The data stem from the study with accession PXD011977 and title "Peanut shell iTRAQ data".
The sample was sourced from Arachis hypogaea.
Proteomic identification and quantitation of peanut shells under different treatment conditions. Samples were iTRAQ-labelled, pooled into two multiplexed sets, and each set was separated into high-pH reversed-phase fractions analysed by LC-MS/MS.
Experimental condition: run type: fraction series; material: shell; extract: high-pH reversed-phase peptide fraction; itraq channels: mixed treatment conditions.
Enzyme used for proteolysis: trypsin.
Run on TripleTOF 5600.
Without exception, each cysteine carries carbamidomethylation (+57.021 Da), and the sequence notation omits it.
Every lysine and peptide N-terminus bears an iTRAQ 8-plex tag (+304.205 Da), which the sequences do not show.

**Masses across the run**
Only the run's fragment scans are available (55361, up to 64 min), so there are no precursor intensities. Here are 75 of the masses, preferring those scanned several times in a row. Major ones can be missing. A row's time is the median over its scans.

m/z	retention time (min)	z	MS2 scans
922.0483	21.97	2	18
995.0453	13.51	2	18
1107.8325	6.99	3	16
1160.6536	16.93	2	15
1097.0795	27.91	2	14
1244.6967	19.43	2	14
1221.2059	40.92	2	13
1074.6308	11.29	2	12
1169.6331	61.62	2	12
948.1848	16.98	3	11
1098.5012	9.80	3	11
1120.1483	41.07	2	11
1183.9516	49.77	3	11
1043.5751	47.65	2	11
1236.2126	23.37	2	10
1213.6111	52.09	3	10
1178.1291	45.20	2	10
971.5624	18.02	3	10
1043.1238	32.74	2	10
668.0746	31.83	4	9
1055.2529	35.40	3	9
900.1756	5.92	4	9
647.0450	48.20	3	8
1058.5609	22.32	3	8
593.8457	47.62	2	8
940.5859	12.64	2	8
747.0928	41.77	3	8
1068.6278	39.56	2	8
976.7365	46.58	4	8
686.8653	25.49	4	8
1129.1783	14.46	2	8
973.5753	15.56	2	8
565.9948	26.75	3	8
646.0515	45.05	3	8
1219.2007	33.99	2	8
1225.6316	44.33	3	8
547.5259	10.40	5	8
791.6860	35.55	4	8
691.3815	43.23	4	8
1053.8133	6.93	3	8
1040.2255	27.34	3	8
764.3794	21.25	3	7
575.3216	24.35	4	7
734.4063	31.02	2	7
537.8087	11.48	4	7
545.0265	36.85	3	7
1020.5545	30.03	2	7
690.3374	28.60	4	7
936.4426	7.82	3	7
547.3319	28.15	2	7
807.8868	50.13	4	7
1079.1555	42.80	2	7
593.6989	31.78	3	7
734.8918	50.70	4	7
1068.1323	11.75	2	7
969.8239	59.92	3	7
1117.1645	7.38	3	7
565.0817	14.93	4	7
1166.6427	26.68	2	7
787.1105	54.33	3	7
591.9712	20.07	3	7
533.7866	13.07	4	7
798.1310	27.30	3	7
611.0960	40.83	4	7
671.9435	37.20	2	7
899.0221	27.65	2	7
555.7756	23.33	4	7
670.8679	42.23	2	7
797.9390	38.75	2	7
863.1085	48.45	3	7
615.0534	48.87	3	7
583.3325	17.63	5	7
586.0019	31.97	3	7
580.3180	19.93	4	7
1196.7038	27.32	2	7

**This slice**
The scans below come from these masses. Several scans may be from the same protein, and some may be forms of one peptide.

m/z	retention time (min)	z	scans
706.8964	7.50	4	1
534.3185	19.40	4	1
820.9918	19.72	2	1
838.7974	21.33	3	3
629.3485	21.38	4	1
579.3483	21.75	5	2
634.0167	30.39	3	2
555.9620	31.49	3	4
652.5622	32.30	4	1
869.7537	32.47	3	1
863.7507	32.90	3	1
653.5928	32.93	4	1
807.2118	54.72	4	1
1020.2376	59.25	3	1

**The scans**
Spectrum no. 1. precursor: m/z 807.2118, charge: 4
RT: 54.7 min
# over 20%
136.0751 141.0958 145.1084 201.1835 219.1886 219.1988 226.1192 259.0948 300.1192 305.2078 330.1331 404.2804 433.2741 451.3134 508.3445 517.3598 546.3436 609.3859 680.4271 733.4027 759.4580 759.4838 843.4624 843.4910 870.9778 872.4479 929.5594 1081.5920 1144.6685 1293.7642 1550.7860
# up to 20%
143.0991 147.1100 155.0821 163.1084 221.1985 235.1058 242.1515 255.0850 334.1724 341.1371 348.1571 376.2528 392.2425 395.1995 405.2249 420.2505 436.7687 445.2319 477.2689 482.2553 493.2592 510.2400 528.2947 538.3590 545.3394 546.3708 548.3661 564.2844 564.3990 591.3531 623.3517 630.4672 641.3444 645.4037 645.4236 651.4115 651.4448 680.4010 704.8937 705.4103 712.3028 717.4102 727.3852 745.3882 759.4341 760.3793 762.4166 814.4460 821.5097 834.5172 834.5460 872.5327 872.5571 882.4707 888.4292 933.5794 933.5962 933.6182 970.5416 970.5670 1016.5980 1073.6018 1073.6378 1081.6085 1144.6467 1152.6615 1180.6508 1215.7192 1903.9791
Peak identities: Y immonium 136.08; internal PSD 300.12; b2 433.27; y1 451.31; y2 538.36; y3 609.39; b4 645.42; y4 680.43; b5 759.46; y13 2+ 843.46; y5 843.49; b6 872.56; b7 929.56; b8 1016.60; b9 1073.64; b10 1144.67; b11 1215.72
Sequences that fit:
* GAIVNIGSGAAIVIPSDPLYAVYAASK, probability 0.99
Source protein: Very-long-chain 3-oxoacyl-CoA reductase (Ahy_B10g101737, A0A444X096)

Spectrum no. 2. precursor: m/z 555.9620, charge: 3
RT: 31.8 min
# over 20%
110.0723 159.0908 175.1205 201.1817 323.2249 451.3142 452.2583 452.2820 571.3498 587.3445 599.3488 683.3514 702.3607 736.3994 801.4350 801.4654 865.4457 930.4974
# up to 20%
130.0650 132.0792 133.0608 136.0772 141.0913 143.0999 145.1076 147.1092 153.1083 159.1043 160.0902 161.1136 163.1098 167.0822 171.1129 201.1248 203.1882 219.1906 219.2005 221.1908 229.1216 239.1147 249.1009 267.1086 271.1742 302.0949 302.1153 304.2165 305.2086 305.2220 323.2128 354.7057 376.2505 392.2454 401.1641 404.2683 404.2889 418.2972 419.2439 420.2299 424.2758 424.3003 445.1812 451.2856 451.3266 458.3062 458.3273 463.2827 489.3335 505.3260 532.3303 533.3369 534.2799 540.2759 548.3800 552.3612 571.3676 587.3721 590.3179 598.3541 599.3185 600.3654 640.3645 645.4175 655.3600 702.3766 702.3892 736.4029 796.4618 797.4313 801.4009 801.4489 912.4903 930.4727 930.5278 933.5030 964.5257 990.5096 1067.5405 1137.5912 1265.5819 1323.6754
Peak identities: H immonium 110.07; y1 175.12; y2-NH3 271.17; internal VDEG 401.16; b1 452.28; y4 458.31; y9 2+ 534.28; b6 2+ 540.28; a2 571.35; y5 587.34; b2 599.35; y6 702.38; b3 736.40; y7 801.45; b4 865.45; y8-H2O 912.49; y8 930.50; b5 964.53; y9 1067.54
Sequences that fit:
* FFHEVDEGLLR, probability 0.99
Source protein: Very-long-chain 3-oxoacyl-CoA reductase (Ahy_B10g101737, A0A444X096)

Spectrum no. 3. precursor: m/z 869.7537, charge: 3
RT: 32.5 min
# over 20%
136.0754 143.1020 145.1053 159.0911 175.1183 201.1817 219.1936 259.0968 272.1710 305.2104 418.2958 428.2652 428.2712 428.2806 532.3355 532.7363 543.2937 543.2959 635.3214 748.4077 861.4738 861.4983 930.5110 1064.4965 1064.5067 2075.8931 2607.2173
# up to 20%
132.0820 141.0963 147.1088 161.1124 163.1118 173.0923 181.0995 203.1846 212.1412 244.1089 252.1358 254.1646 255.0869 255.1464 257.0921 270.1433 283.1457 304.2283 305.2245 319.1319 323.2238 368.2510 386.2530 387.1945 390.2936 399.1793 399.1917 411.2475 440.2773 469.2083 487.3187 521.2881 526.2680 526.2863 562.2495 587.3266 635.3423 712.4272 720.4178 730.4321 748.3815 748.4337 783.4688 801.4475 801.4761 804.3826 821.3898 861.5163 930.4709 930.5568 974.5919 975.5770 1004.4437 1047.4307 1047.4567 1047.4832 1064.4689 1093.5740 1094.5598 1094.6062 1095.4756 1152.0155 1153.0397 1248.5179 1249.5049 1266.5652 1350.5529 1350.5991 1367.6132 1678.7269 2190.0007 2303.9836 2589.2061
Peak identities: Y immonium 136.08; W immonium 159.09; y1 175.12; internal PTA-H2O 252.14; y2-NH3 255.15; internal PTA 270.14; y2 272.17; cleaved tag 305.21; y3-NH3 411.25; b1 418.30; y3 428.27; y4-NH3 526.27; b2 532.34; y4 543.30; internal PTAEY 562.25; b4-H2O 712.43; b4 730.43; b5-H2O 783.47; b5 801.48; y6 821.39; b6 930.51; y8-NH3 1047.46; y8 1064.50; b7 1093.57; y18 2+ 1095.48; y10-H2O 1248.52; y10-NH3 1249.50; y10 1266.57; y11-NH3 1350.55; y11 1367.61; y17 2075.89; p 2607.22
Sequences that fit:
* LNPTAEYFTSDGWYDDRPR, probability 0.99
Source protein: 1,4-alpha-glucan-branching enzyme 1, chloroplastic/amyloplastic (Ahy_B06g083189, A0A444YPD7)

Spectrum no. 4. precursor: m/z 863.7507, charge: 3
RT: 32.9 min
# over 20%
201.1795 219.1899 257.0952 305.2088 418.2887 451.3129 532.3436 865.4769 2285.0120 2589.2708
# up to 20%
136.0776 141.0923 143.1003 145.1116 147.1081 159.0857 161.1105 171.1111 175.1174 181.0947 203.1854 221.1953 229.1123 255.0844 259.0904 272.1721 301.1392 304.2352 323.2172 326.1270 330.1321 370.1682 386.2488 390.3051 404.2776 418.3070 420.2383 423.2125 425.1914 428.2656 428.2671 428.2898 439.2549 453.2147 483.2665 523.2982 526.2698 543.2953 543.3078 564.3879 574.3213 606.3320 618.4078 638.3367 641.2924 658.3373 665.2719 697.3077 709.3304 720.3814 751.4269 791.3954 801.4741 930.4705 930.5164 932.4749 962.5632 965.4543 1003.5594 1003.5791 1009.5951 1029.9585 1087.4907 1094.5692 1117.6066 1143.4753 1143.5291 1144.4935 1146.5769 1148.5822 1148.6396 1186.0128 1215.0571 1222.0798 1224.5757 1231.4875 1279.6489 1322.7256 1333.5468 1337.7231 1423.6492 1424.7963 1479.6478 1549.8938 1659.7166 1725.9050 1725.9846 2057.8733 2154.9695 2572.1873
Relative to scan 3, the neutral mass is about 18.01 Da lighter. Shared peaks include scan 3's b1, b2, b5, b6, y1, y2, y3 and y4. Shifted by that mass: scan 3's y17 to 2057.87.
Peak identities: Y immonium 136.08; y1 175.12; y2 272.17; cleaved tag 305.21; a1 390.31; b1 418.29; y3 428.27; y4-NH3 526.27; b2 532.34; y4 543.30; y5-NH3 641.29; y5 658.34; b5 801.47; b6 930.52; y9-H2O 1143.48; y9-NH3 1144.49; y12-NH3 1479.65; y13 1659.72; y17 2057.87
Sequences that fit:
* LNPTAEYFTSD[Dehydrated]GWYDDRPR, probability 0.55
* LNPTAEYFTSDGWYD[Dehydrated]DRPR, probability 0.15
* LNPTAEYFT[Dehydrated]SDGWYDDRPR, probability 0.10
* LNPTAEYFTS[Dehydrated]DGWYDDRPR, probability 0.05
* something else, probability 0.15
Source protein: 1,4-alpha-glucan-branching enzyme 1, chloroplastic/amyloplastic (Ahy_B06g083189, A0A444YPD7)

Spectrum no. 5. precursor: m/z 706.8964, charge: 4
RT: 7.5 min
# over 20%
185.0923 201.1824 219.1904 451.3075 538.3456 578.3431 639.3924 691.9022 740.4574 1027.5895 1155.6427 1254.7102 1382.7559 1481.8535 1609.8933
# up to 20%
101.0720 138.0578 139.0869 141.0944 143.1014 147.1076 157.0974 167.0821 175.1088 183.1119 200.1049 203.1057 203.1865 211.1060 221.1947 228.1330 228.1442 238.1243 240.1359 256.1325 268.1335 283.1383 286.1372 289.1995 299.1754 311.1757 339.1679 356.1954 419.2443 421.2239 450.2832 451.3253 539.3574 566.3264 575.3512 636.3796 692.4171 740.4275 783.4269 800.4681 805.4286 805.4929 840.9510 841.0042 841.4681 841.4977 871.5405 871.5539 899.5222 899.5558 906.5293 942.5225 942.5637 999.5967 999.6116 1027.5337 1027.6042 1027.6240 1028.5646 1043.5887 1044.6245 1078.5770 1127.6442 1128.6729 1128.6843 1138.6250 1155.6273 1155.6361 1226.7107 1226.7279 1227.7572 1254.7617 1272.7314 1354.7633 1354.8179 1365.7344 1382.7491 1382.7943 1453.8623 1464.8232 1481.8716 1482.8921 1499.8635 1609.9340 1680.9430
Peak identities: Q immonium 101.07; internal QV 228.13; y1 451.33; y2 538.35; b2 575.35; y3 639.39; b9 2+ 691.90; y4 740.46; b4-NH3 783.43; b4 800.47; y5 841.50; a5 871.54; b5 899.52; y6 942.52; a6 999.60; b6 1027.59; y7 1043.59; b7-NH3 1138.63; b7 1155.64; a8 1226.73; b8 1254.71; b9-NH3 1365.73; b9 1382.79; b10-NH3 1464.82; b10 1481.85; b11 1609.89; b12 1680.94
Sequences that fit:
* NRPQVQQVQVQATTTTTTSK, probability 0.99
Source protein: non-specific serine/threonine protein kinase (Ahy_A04g021220, A0A445DJR0)

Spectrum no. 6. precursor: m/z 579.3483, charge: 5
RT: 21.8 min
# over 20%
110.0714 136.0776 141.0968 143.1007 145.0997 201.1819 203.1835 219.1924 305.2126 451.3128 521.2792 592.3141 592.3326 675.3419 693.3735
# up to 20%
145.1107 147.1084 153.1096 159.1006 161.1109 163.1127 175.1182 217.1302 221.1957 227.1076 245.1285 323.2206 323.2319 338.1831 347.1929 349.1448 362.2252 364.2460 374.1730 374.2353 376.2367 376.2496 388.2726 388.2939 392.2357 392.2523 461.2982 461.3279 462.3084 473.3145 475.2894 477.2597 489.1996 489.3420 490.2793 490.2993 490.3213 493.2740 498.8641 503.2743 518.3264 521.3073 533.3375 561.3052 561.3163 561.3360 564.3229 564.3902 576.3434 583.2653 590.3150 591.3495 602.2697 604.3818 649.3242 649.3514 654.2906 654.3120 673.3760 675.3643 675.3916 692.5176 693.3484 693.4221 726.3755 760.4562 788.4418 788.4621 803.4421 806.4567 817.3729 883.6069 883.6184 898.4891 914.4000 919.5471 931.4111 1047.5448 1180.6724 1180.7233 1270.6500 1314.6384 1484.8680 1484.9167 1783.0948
Peak identities: cleaved tag 305.21; a1 364.25; internal PFE 374.17; b1 392.25; y1 451.31; internal PFED 489.20; y3 2+ 498.86; b2-H2O 503.27; b2 521.28; a3 564.32; b3 592.33; b4-H2O 675.36; b4 693.37; b5-H2O 788.44; b5 806.46; y2 883.62; b6 919.55; y7 1484.92
Sequences that fit:
* SEATILGKPFEDIKK, probability 0.99
Source protein: non-specific serine/threonine protein kinase (Ahy_A04g021220, A0A445DJR0)

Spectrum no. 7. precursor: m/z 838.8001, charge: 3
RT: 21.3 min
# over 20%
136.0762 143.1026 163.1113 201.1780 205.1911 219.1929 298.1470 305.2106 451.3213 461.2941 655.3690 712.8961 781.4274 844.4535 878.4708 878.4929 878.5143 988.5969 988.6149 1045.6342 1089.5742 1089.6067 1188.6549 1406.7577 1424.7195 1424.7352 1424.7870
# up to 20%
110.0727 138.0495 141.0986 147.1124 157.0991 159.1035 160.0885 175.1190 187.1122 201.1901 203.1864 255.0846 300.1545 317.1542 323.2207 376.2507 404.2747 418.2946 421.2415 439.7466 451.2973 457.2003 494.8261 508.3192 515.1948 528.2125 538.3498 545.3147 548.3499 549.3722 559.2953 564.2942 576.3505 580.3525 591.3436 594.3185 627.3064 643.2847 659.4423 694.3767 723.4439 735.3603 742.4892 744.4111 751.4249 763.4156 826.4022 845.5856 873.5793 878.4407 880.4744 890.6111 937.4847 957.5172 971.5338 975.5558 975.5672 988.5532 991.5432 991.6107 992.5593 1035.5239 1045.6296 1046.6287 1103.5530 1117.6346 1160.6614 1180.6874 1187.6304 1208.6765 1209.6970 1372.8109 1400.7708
Peak identities: Y immonium 136.08; cleaved tag 305.21; y5 2+ 439.75; y1 451.32; y2 580.35; b9 2+ 655.37; b3 659.44; b10 2+ 712.90; b4-H2O 742.49; y4-H2O 763.42; y4 781.43; a5 845.59; b5 873.58; y5 878.49; b6 988.61; b7 1045.63; y8-NH3 1188.65; b8 1208.68; b10-H2O 1406.76; b10 1424.79
Sequences that fit:
* RVVTIDGYTDVLPSNEK, probability 0.99
Source protein: Cysteine proteinase (Ahy_A07g034559, A0A445CC66)

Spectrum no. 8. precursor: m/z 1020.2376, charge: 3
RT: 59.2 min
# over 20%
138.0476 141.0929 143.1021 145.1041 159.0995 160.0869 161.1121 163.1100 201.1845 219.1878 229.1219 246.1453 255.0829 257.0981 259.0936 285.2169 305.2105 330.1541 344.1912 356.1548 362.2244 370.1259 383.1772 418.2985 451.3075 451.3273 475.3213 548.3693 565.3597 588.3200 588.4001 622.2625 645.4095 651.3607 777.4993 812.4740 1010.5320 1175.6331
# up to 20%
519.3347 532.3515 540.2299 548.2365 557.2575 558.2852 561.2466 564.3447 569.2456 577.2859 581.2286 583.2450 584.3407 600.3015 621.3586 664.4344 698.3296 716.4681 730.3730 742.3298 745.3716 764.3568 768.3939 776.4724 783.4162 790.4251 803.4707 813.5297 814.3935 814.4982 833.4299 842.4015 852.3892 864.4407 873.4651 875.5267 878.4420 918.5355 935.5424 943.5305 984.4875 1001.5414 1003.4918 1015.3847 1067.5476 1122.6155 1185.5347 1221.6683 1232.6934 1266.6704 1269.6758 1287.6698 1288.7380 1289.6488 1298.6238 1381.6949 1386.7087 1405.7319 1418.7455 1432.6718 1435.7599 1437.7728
Peak identities: b1 418.30; b7 2+ 588.32; y6-NH3 600.30; b10 2+ 918.54; y17 2+ 1122.62; b7 1175.63; b15 2+ 1221.67; b8 1288.74; b9-NH3 1386.71
Sequences that fit:
* ILFHDMNLDKHEAIRGSNAIR, probability 0.30
* something else, probability 0.70
Source protein: Ubiquitin-like protease family profile domain-containing protein (Ahy_A10g047816, A0A445B3J1), if the peptide is right

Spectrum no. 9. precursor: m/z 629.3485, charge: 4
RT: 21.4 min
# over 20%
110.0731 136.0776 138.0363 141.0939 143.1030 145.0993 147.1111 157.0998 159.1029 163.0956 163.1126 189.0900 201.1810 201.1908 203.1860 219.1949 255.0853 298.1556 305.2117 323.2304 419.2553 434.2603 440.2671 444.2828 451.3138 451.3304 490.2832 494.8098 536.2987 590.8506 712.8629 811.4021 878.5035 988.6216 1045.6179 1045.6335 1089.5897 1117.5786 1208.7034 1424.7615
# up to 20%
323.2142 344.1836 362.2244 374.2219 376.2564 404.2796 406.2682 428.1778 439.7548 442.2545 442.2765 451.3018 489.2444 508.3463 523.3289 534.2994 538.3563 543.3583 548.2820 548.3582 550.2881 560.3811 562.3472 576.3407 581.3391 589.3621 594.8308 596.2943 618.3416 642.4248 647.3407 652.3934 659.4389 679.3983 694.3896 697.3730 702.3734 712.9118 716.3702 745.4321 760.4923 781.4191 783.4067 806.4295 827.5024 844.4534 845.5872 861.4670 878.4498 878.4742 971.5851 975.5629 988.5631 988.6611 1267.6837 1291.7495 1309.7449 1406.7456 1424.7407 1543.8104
Same neutral mass as scan 7, in a different charge state and at about the same time. Shared peaks include scan 7's b3, b6, b7, b8, b10, y1, y5 and y5 2+.
Peak identities: Y immonium 136.08; cleaved tag 305.21; internal PSNE 428.18; y5 2+ 439.75; y1 451.31; b6 2+ 494.81; b7 2+ 523.33; b2-NH3 543.36; b2 560.38; y2-H2O 562.35; y8-NH3 2+ 594.83; b3-NH3 642.42; b3 659.44; b4 760.49; y5-NH3 861.47; y5 878.47; b6-NH3 971.59; b6 988.62; b7 1045.63; b8 1208.70; b9-H2O 1291.75; b9 1309.74; b10-H2O 1406.75; b10 1424.76
Sequences that fit:
* RVVTIDGYTDVLPSNEK, probability 0.99
Source protein: Cysteine proteinase (Ahy_A07g034559, A0A445CC66)

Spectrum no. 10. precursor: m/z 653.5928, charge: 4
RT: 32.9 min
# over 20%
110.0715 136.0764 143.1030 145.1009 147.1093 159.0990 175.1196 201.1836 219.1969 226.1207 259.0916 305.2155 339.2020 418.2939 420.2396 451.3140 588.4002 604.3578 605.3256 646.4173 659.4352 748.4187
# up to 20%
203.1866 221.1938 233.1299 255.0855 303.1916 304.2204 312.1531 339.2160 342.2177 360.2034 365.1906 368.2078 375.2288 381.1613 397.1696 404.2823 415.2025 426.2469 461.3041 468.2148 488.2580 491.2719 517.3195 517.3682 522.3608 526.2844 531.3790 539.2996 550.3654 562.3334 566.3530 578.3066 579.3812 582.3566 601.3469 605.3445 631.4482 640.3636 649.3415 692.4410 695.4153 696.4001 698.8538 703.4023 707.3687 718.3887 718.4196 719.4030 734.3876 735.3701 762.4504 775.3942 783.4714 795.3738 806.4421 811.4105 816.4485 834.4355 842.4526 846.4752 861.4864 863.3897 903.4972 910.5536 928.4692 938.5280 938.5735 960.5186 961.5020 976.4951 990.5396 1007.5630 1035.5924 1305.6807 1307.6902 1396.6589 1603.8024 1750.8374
Peak identities: Y immonium 136.08; y1 175.12; y3 375.23; b1 418.29; b2 531.38; b3 588.40; y5 605.33; a4 631.45; b4 659.44; y6 718.42; y7 846.48; y8 903.50; b7 910.55; y9 960.52; p 2+ 1305.68
Sequences that fit:
* LIGAPPGYVGYEEGGQLTETVR at M+1, probability 0.90
Source protein: Clp R domain-containing protein (Ahy_B10g105633, A0A444X8J1)

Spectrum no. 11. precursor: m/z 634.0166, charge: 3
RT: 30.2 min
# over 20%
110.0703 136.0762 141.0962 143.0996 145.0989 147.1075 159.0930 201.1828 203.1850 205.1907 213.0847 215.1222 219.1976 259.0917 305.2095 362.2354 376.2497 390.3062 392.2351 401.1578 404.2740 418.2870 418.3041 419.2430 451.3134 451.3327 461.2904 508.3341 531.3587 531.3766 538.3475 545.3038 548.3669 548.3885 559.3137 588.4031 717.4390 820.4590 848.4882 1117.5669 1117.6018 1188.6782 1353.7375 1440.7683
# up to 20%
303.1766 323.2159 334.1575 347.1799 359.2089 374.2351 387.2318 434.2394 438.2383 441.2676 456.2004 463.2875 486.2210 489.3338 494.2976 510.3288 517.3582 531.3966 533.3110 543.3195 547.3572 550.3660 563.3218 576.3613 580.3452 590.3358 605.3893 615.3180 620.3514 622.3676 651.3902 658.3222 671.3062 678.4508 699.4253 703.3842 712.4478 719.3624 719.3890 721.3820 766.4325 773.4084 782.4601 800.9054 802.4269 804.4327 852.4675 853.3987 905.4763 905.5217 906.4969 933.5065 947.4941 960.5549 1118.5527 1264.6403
Peak identities: cleaved tag 305.21; a1 390.31; b1 418.30; y1 451.31; b2 531.38; y2 548.37; b3 588.40; b4-H2O 699.43; b4 717.44; y4 782.46; b5 848.49; b6 905.52; b8 1117.60; b9 1264.64
Sequences that fit:
* LIGEMGPDFSPK at M+1, probability 0.99
Source protein: DNA topoisomerase 6 subunit B (TOP6B, A0A445CGA7)

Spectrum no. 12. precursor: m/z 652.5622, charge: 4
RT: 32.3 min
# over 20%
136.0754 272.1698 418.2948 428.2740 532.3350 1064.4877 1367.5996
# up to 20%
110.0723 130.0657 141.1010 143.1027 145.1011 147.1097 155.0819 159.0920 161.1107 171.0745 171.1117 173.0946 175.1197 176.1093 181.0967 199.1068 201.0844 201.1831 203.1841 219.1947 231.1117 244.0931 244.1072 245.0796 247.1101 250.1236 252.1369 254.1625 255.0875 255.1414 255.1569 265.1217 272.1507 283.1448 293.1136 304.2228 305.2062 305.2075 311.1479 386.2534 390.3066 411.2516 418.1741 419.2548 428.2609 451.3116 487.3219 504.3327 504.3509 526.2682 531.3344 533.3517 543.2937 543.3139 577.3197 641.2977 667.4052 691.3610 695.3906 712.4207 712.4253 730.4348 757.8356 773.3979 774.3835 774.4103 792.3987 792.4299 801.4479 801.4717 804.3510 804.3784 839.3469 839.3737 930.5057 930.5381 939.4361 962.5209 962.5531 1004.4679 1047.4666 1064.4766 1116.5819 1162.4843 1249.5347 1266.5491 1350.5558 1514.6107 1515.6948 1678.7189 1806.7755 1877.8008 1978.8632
The same neutral mass as scan 3, in a different charge state and at about the same time. Shared peaks include scan 3's b6, y1, y2, y3, y4, y8, y10 and y11.
Peak identities: Y immonium 136.08; W immonium 159.09; internal PT-CO 171.11; y1 175.12; internal PT-H2O 181.10; internal PT 199.11; internal AE 201.08; internal GW 244.11; y2-H2O 254.16; y2-NH3 255.14; y4 2+ 272.15; y2 272.17; internal EY 293.11; a1 390.31; y3-NH3 411.25; b1 418.29; y3 428.27; a2 504.35; y4-NH3 526.27; b2 532.34; y4 543.29; y5-NH3 641.30; b4-H2O 712.43; b4 730.43; y12 2+ 757.84; b5 801.47; y6-NH3 804.35; y13 2+ 839.37; b6 930.51; y8-NH3 1047.47; y8 1064.49; y9-NH3 1162.48; y10-NH3 1249.53; y10 1266.55; y11-NH3 1350.56; y11 1367.60; y14 1806.78; y15 1877.80; y16 1978.86
Sequences that fit:
* LNPTAEYFTSDGWYDDRPR, probability 0.99
Source protein: 1,4-alpha-glucan-branching enzyme 1, chloroplastic/amyloplastic (Ahy_B06g083189, A0A444YPD7)

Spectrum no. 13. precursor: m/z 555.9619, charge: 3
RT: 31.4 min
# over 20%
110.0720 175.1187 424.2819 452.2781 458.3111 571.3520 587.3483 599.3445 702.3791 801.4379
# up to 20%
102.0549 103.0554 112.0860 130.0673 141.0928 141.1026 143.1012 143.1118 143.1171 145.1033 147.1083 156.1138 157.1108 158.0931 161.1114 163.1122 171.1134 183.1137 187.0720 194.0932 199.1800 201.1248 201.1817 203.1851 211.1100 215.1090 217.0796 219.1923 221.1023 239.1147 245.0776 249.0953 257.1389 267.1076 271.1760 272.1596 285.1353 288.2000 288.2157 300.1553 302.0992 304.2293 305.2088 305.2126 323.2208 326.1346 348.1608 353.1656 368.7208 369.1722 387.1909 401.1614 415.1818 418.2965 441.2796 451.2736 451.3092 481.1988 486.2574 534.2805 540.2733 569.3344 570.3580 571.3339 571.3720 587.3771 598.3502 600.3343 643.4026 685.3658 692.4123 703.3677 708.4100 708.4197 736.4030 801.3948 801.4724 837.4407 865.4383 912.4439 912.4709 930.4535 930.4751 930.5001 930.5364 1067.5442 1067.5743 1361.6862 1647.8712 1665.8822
The same precursor as scan 2 and at about the same time. Recurring here: that scan's y1, y4, y5, y6, y7, y8, y9 and y9 2+.
Peak identities: E immonium 102.05; H immonium 110.07; R-NH3 immonium 112.09; internal GL-CO 143.12; y1-NH3 158.09; internal GL 171.11; y1 175.12; internal EG 187.07; internal DE-CO 217.08; internal HE-CO 239.11; internal DE 245.08; internal HE-H2O 249.10; internal FH-CO 257.14; internal HE 267.11; y2-NH3 271.18; internal FH 285.14; y2 288.20; internal EGL 300.16; internal DEG 302.10; cleaved tag 305.21; internal VDEG 401.16; internal DEGL 415.18; a1 424.28; y4-NH3 441.28; b1 452.28; y4 458.31; internal HEVD 481.20; y9 2+ 534.28; b6 2+ 540.27; y5-H2O 569.33; a2 571.35; y5 587.35; b2 599.34; y6 702.38; a3 708.41; b3 736.40; y7 801.44; b4 865.44; y8-H2O 912.47; y8 930.50; y9 1067.54; p 1665.88
Sequences that fit:
* FFHEVDEGLLR, probability 0.99
Source protein: Very-long-chain 3-oxoacyl-CoA reductase (Ahy_B10g101737, A0A444X096)

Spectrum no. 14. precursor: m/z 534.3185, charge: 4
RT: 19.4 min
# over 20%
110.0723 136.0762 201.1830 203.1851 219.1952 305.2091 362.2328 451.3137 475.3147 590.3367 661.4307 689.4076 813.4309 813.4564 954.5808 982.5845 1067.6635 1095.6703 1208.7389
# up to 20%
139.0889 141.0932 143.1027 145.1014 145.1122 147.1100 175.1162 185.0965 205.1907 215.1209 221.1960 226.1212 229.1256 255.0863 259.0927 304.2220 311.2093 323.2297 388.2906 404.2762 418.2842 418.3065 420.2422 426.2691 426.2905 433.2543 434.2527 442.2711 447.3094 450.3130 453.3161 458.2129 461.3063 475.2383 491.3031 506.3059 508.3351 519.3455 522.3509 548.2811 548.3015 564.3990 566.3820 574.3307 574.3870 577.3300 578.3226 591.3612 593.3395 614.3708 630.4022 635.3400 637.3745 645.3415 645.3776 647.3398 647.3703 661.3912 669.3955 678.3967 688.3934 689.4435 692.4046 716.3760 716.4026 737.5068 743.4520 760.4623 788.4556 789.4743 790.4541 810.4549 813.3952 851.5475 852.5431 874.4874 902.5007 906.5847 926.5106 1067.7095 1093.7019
Peak identities: H immonium 110.07; Y immonium 136.08; y1 175.12; cleaved tag 305.21; y3-NH3 458.21; y3 475.24; y5 645.34; y6 716.38; b1 737.51; y7 813.43; b3 851.55; y8 926.51; b4 982.58; b5 1095.67
Sequences that fit:
* KGGMIILPAGIYHR, probability 0.99
Source protein: Acireductone dioxygenase (Ahy_A02g005467, A0A445E6U5)

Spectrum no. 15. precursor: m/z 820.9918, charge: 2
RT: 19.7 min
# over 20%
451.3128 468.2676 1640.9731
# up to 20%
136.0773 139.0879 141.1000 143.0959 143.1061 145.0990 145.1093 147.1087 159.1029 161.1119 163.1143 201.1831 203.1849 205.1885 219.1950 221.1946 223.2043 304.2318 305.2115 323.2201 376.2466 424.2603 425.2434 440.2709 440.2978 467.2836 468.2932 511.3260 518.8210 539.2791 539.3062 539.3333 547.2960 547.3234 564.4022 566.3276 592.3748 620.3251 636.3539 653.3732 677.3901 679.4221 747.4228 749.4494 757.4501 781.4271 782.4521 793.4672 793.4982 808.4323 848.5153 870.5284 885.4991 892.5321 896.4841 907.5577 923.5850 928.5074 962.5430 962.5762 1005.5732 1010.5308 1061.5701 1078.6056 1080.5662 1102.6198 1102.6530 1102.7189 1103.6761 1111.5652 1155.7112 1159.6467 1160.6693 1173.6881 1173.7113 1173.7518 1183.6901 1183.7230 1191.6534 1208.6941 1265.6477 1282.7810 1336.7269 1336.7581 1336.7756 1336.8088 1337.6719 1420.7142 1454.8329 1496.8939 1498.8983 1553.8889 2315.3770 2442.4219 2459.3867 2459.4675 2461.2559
Peak identities: Y immonium 136.08; cleaved tag 305.21; a1 440.27; y1 451.31; b1 468.27; a2 511.33; b2 539.31; b3 636.35; y3 679.42; b4 749.45; y4 793.47; b5 848.52; y5 892.53; b6 962.58; y7 1102.65; y8-H2O 1155.71; y8 1173.71; p 1640.97
Sequences that fit:
* YAPIVNIDK, probability 0.99
Source protein: Uncharacterized protein (Ahy_A02g008350, A0A445EE91)

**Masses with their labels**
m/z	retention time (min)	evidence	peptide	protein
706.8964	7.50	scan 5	NRPQVQQVQVQATTTTTTSK	non-specific serine/threonine protein kinase (A0A445DJR0)
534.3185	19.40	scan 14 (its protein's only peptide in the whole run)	KGGMIILPAGIYHR	Acireductone dioxygenase (A0A445E6U5) (rests on one peptide)
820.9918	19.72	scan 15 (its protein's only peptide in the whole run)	YAPIVNIDK	Uncharacterized protein (A0A445EE91) (rests on one peptide)
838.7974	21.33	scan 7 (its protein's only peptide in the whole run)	RVVTIDGYTDVLPSNEK	Cysteine proteinase (A0A445CC66) (rests on one peptide)
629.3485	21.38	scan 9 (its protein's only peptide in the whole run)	RVVTIDGYTDVLPSNEK	Cysteine proteinase (A0A445CC66) (rests on one peptide)
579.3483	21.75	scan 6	SEATILGKPFEDIKK	non-specific serine/threonine protein kinase (A0A445DJR0)
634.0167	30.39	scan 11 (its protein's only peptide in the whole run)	LIGEMGPDFSPK at M+1	TOP6B (rests on one peptide)
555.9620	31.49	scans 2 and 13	FFHEVDEGLLR	Very-long-chain 3-oxoacyl-CoA reductase (A0A444X096)
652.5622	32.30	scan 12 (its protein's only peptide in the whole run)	LNPTAEYFTSDGWYDDRPR	1,4-alpha-glucan-branching enzyme 1, chloroplastic/amyloplastic (A0A444YPD7) (rests on one peptide)
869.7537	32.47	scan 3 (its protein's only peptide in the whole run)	LNPTAEYFTSDGWYDDRPR	1,4-alpha-glucan-branching enzyme 1, chloroplastic/amyloplastic (A0A444YPD7) (rests on one peptide)
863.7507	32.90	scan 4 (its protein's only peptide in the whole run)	LNPTAEYFTSD[Dehydrated]GWYDDRPR (site uncertain)	1,4-alpha-glucan-branching enzyme 1, chloroplastic/amyloplastic (A0A444YPD7) (rests on one peptide)
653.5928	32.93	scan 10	LIGAPPGYVGYEEGGQLTETVR at M+1	Clp R domain-containing protein (A0A444X8J1)
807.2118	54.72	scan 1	GAIVNIGSGAAIVIPSDPLYAVYAASK	Very-long-chain 3-oxoacyl-CoA reductase (A0A444X096)
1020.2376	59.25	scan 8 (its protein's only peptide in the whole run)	ILFHDMNLDKHEAIRGSNAIR (only a guess)	Ubiquitin-like protease family profile domain-containing protein (A0A445B3J1), if the peptide is right (rests on one peptide)

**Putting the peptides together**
- Scans 1, 2 and 13: 2 peptides of Very-long-chain 3-oxoacyl-CoA reductase (Ahy_B10g101737, A0A444X096). These scans cover residues 149-159 and 186-212 of its 321 residues.
- Scans 5 and 6: 2 peptides of non-specific serine/threonine protein kinase (Ahy_A04g021220, A0A445DJR0). These scans cover residues 40-59 and 71-85 of its 535 residues.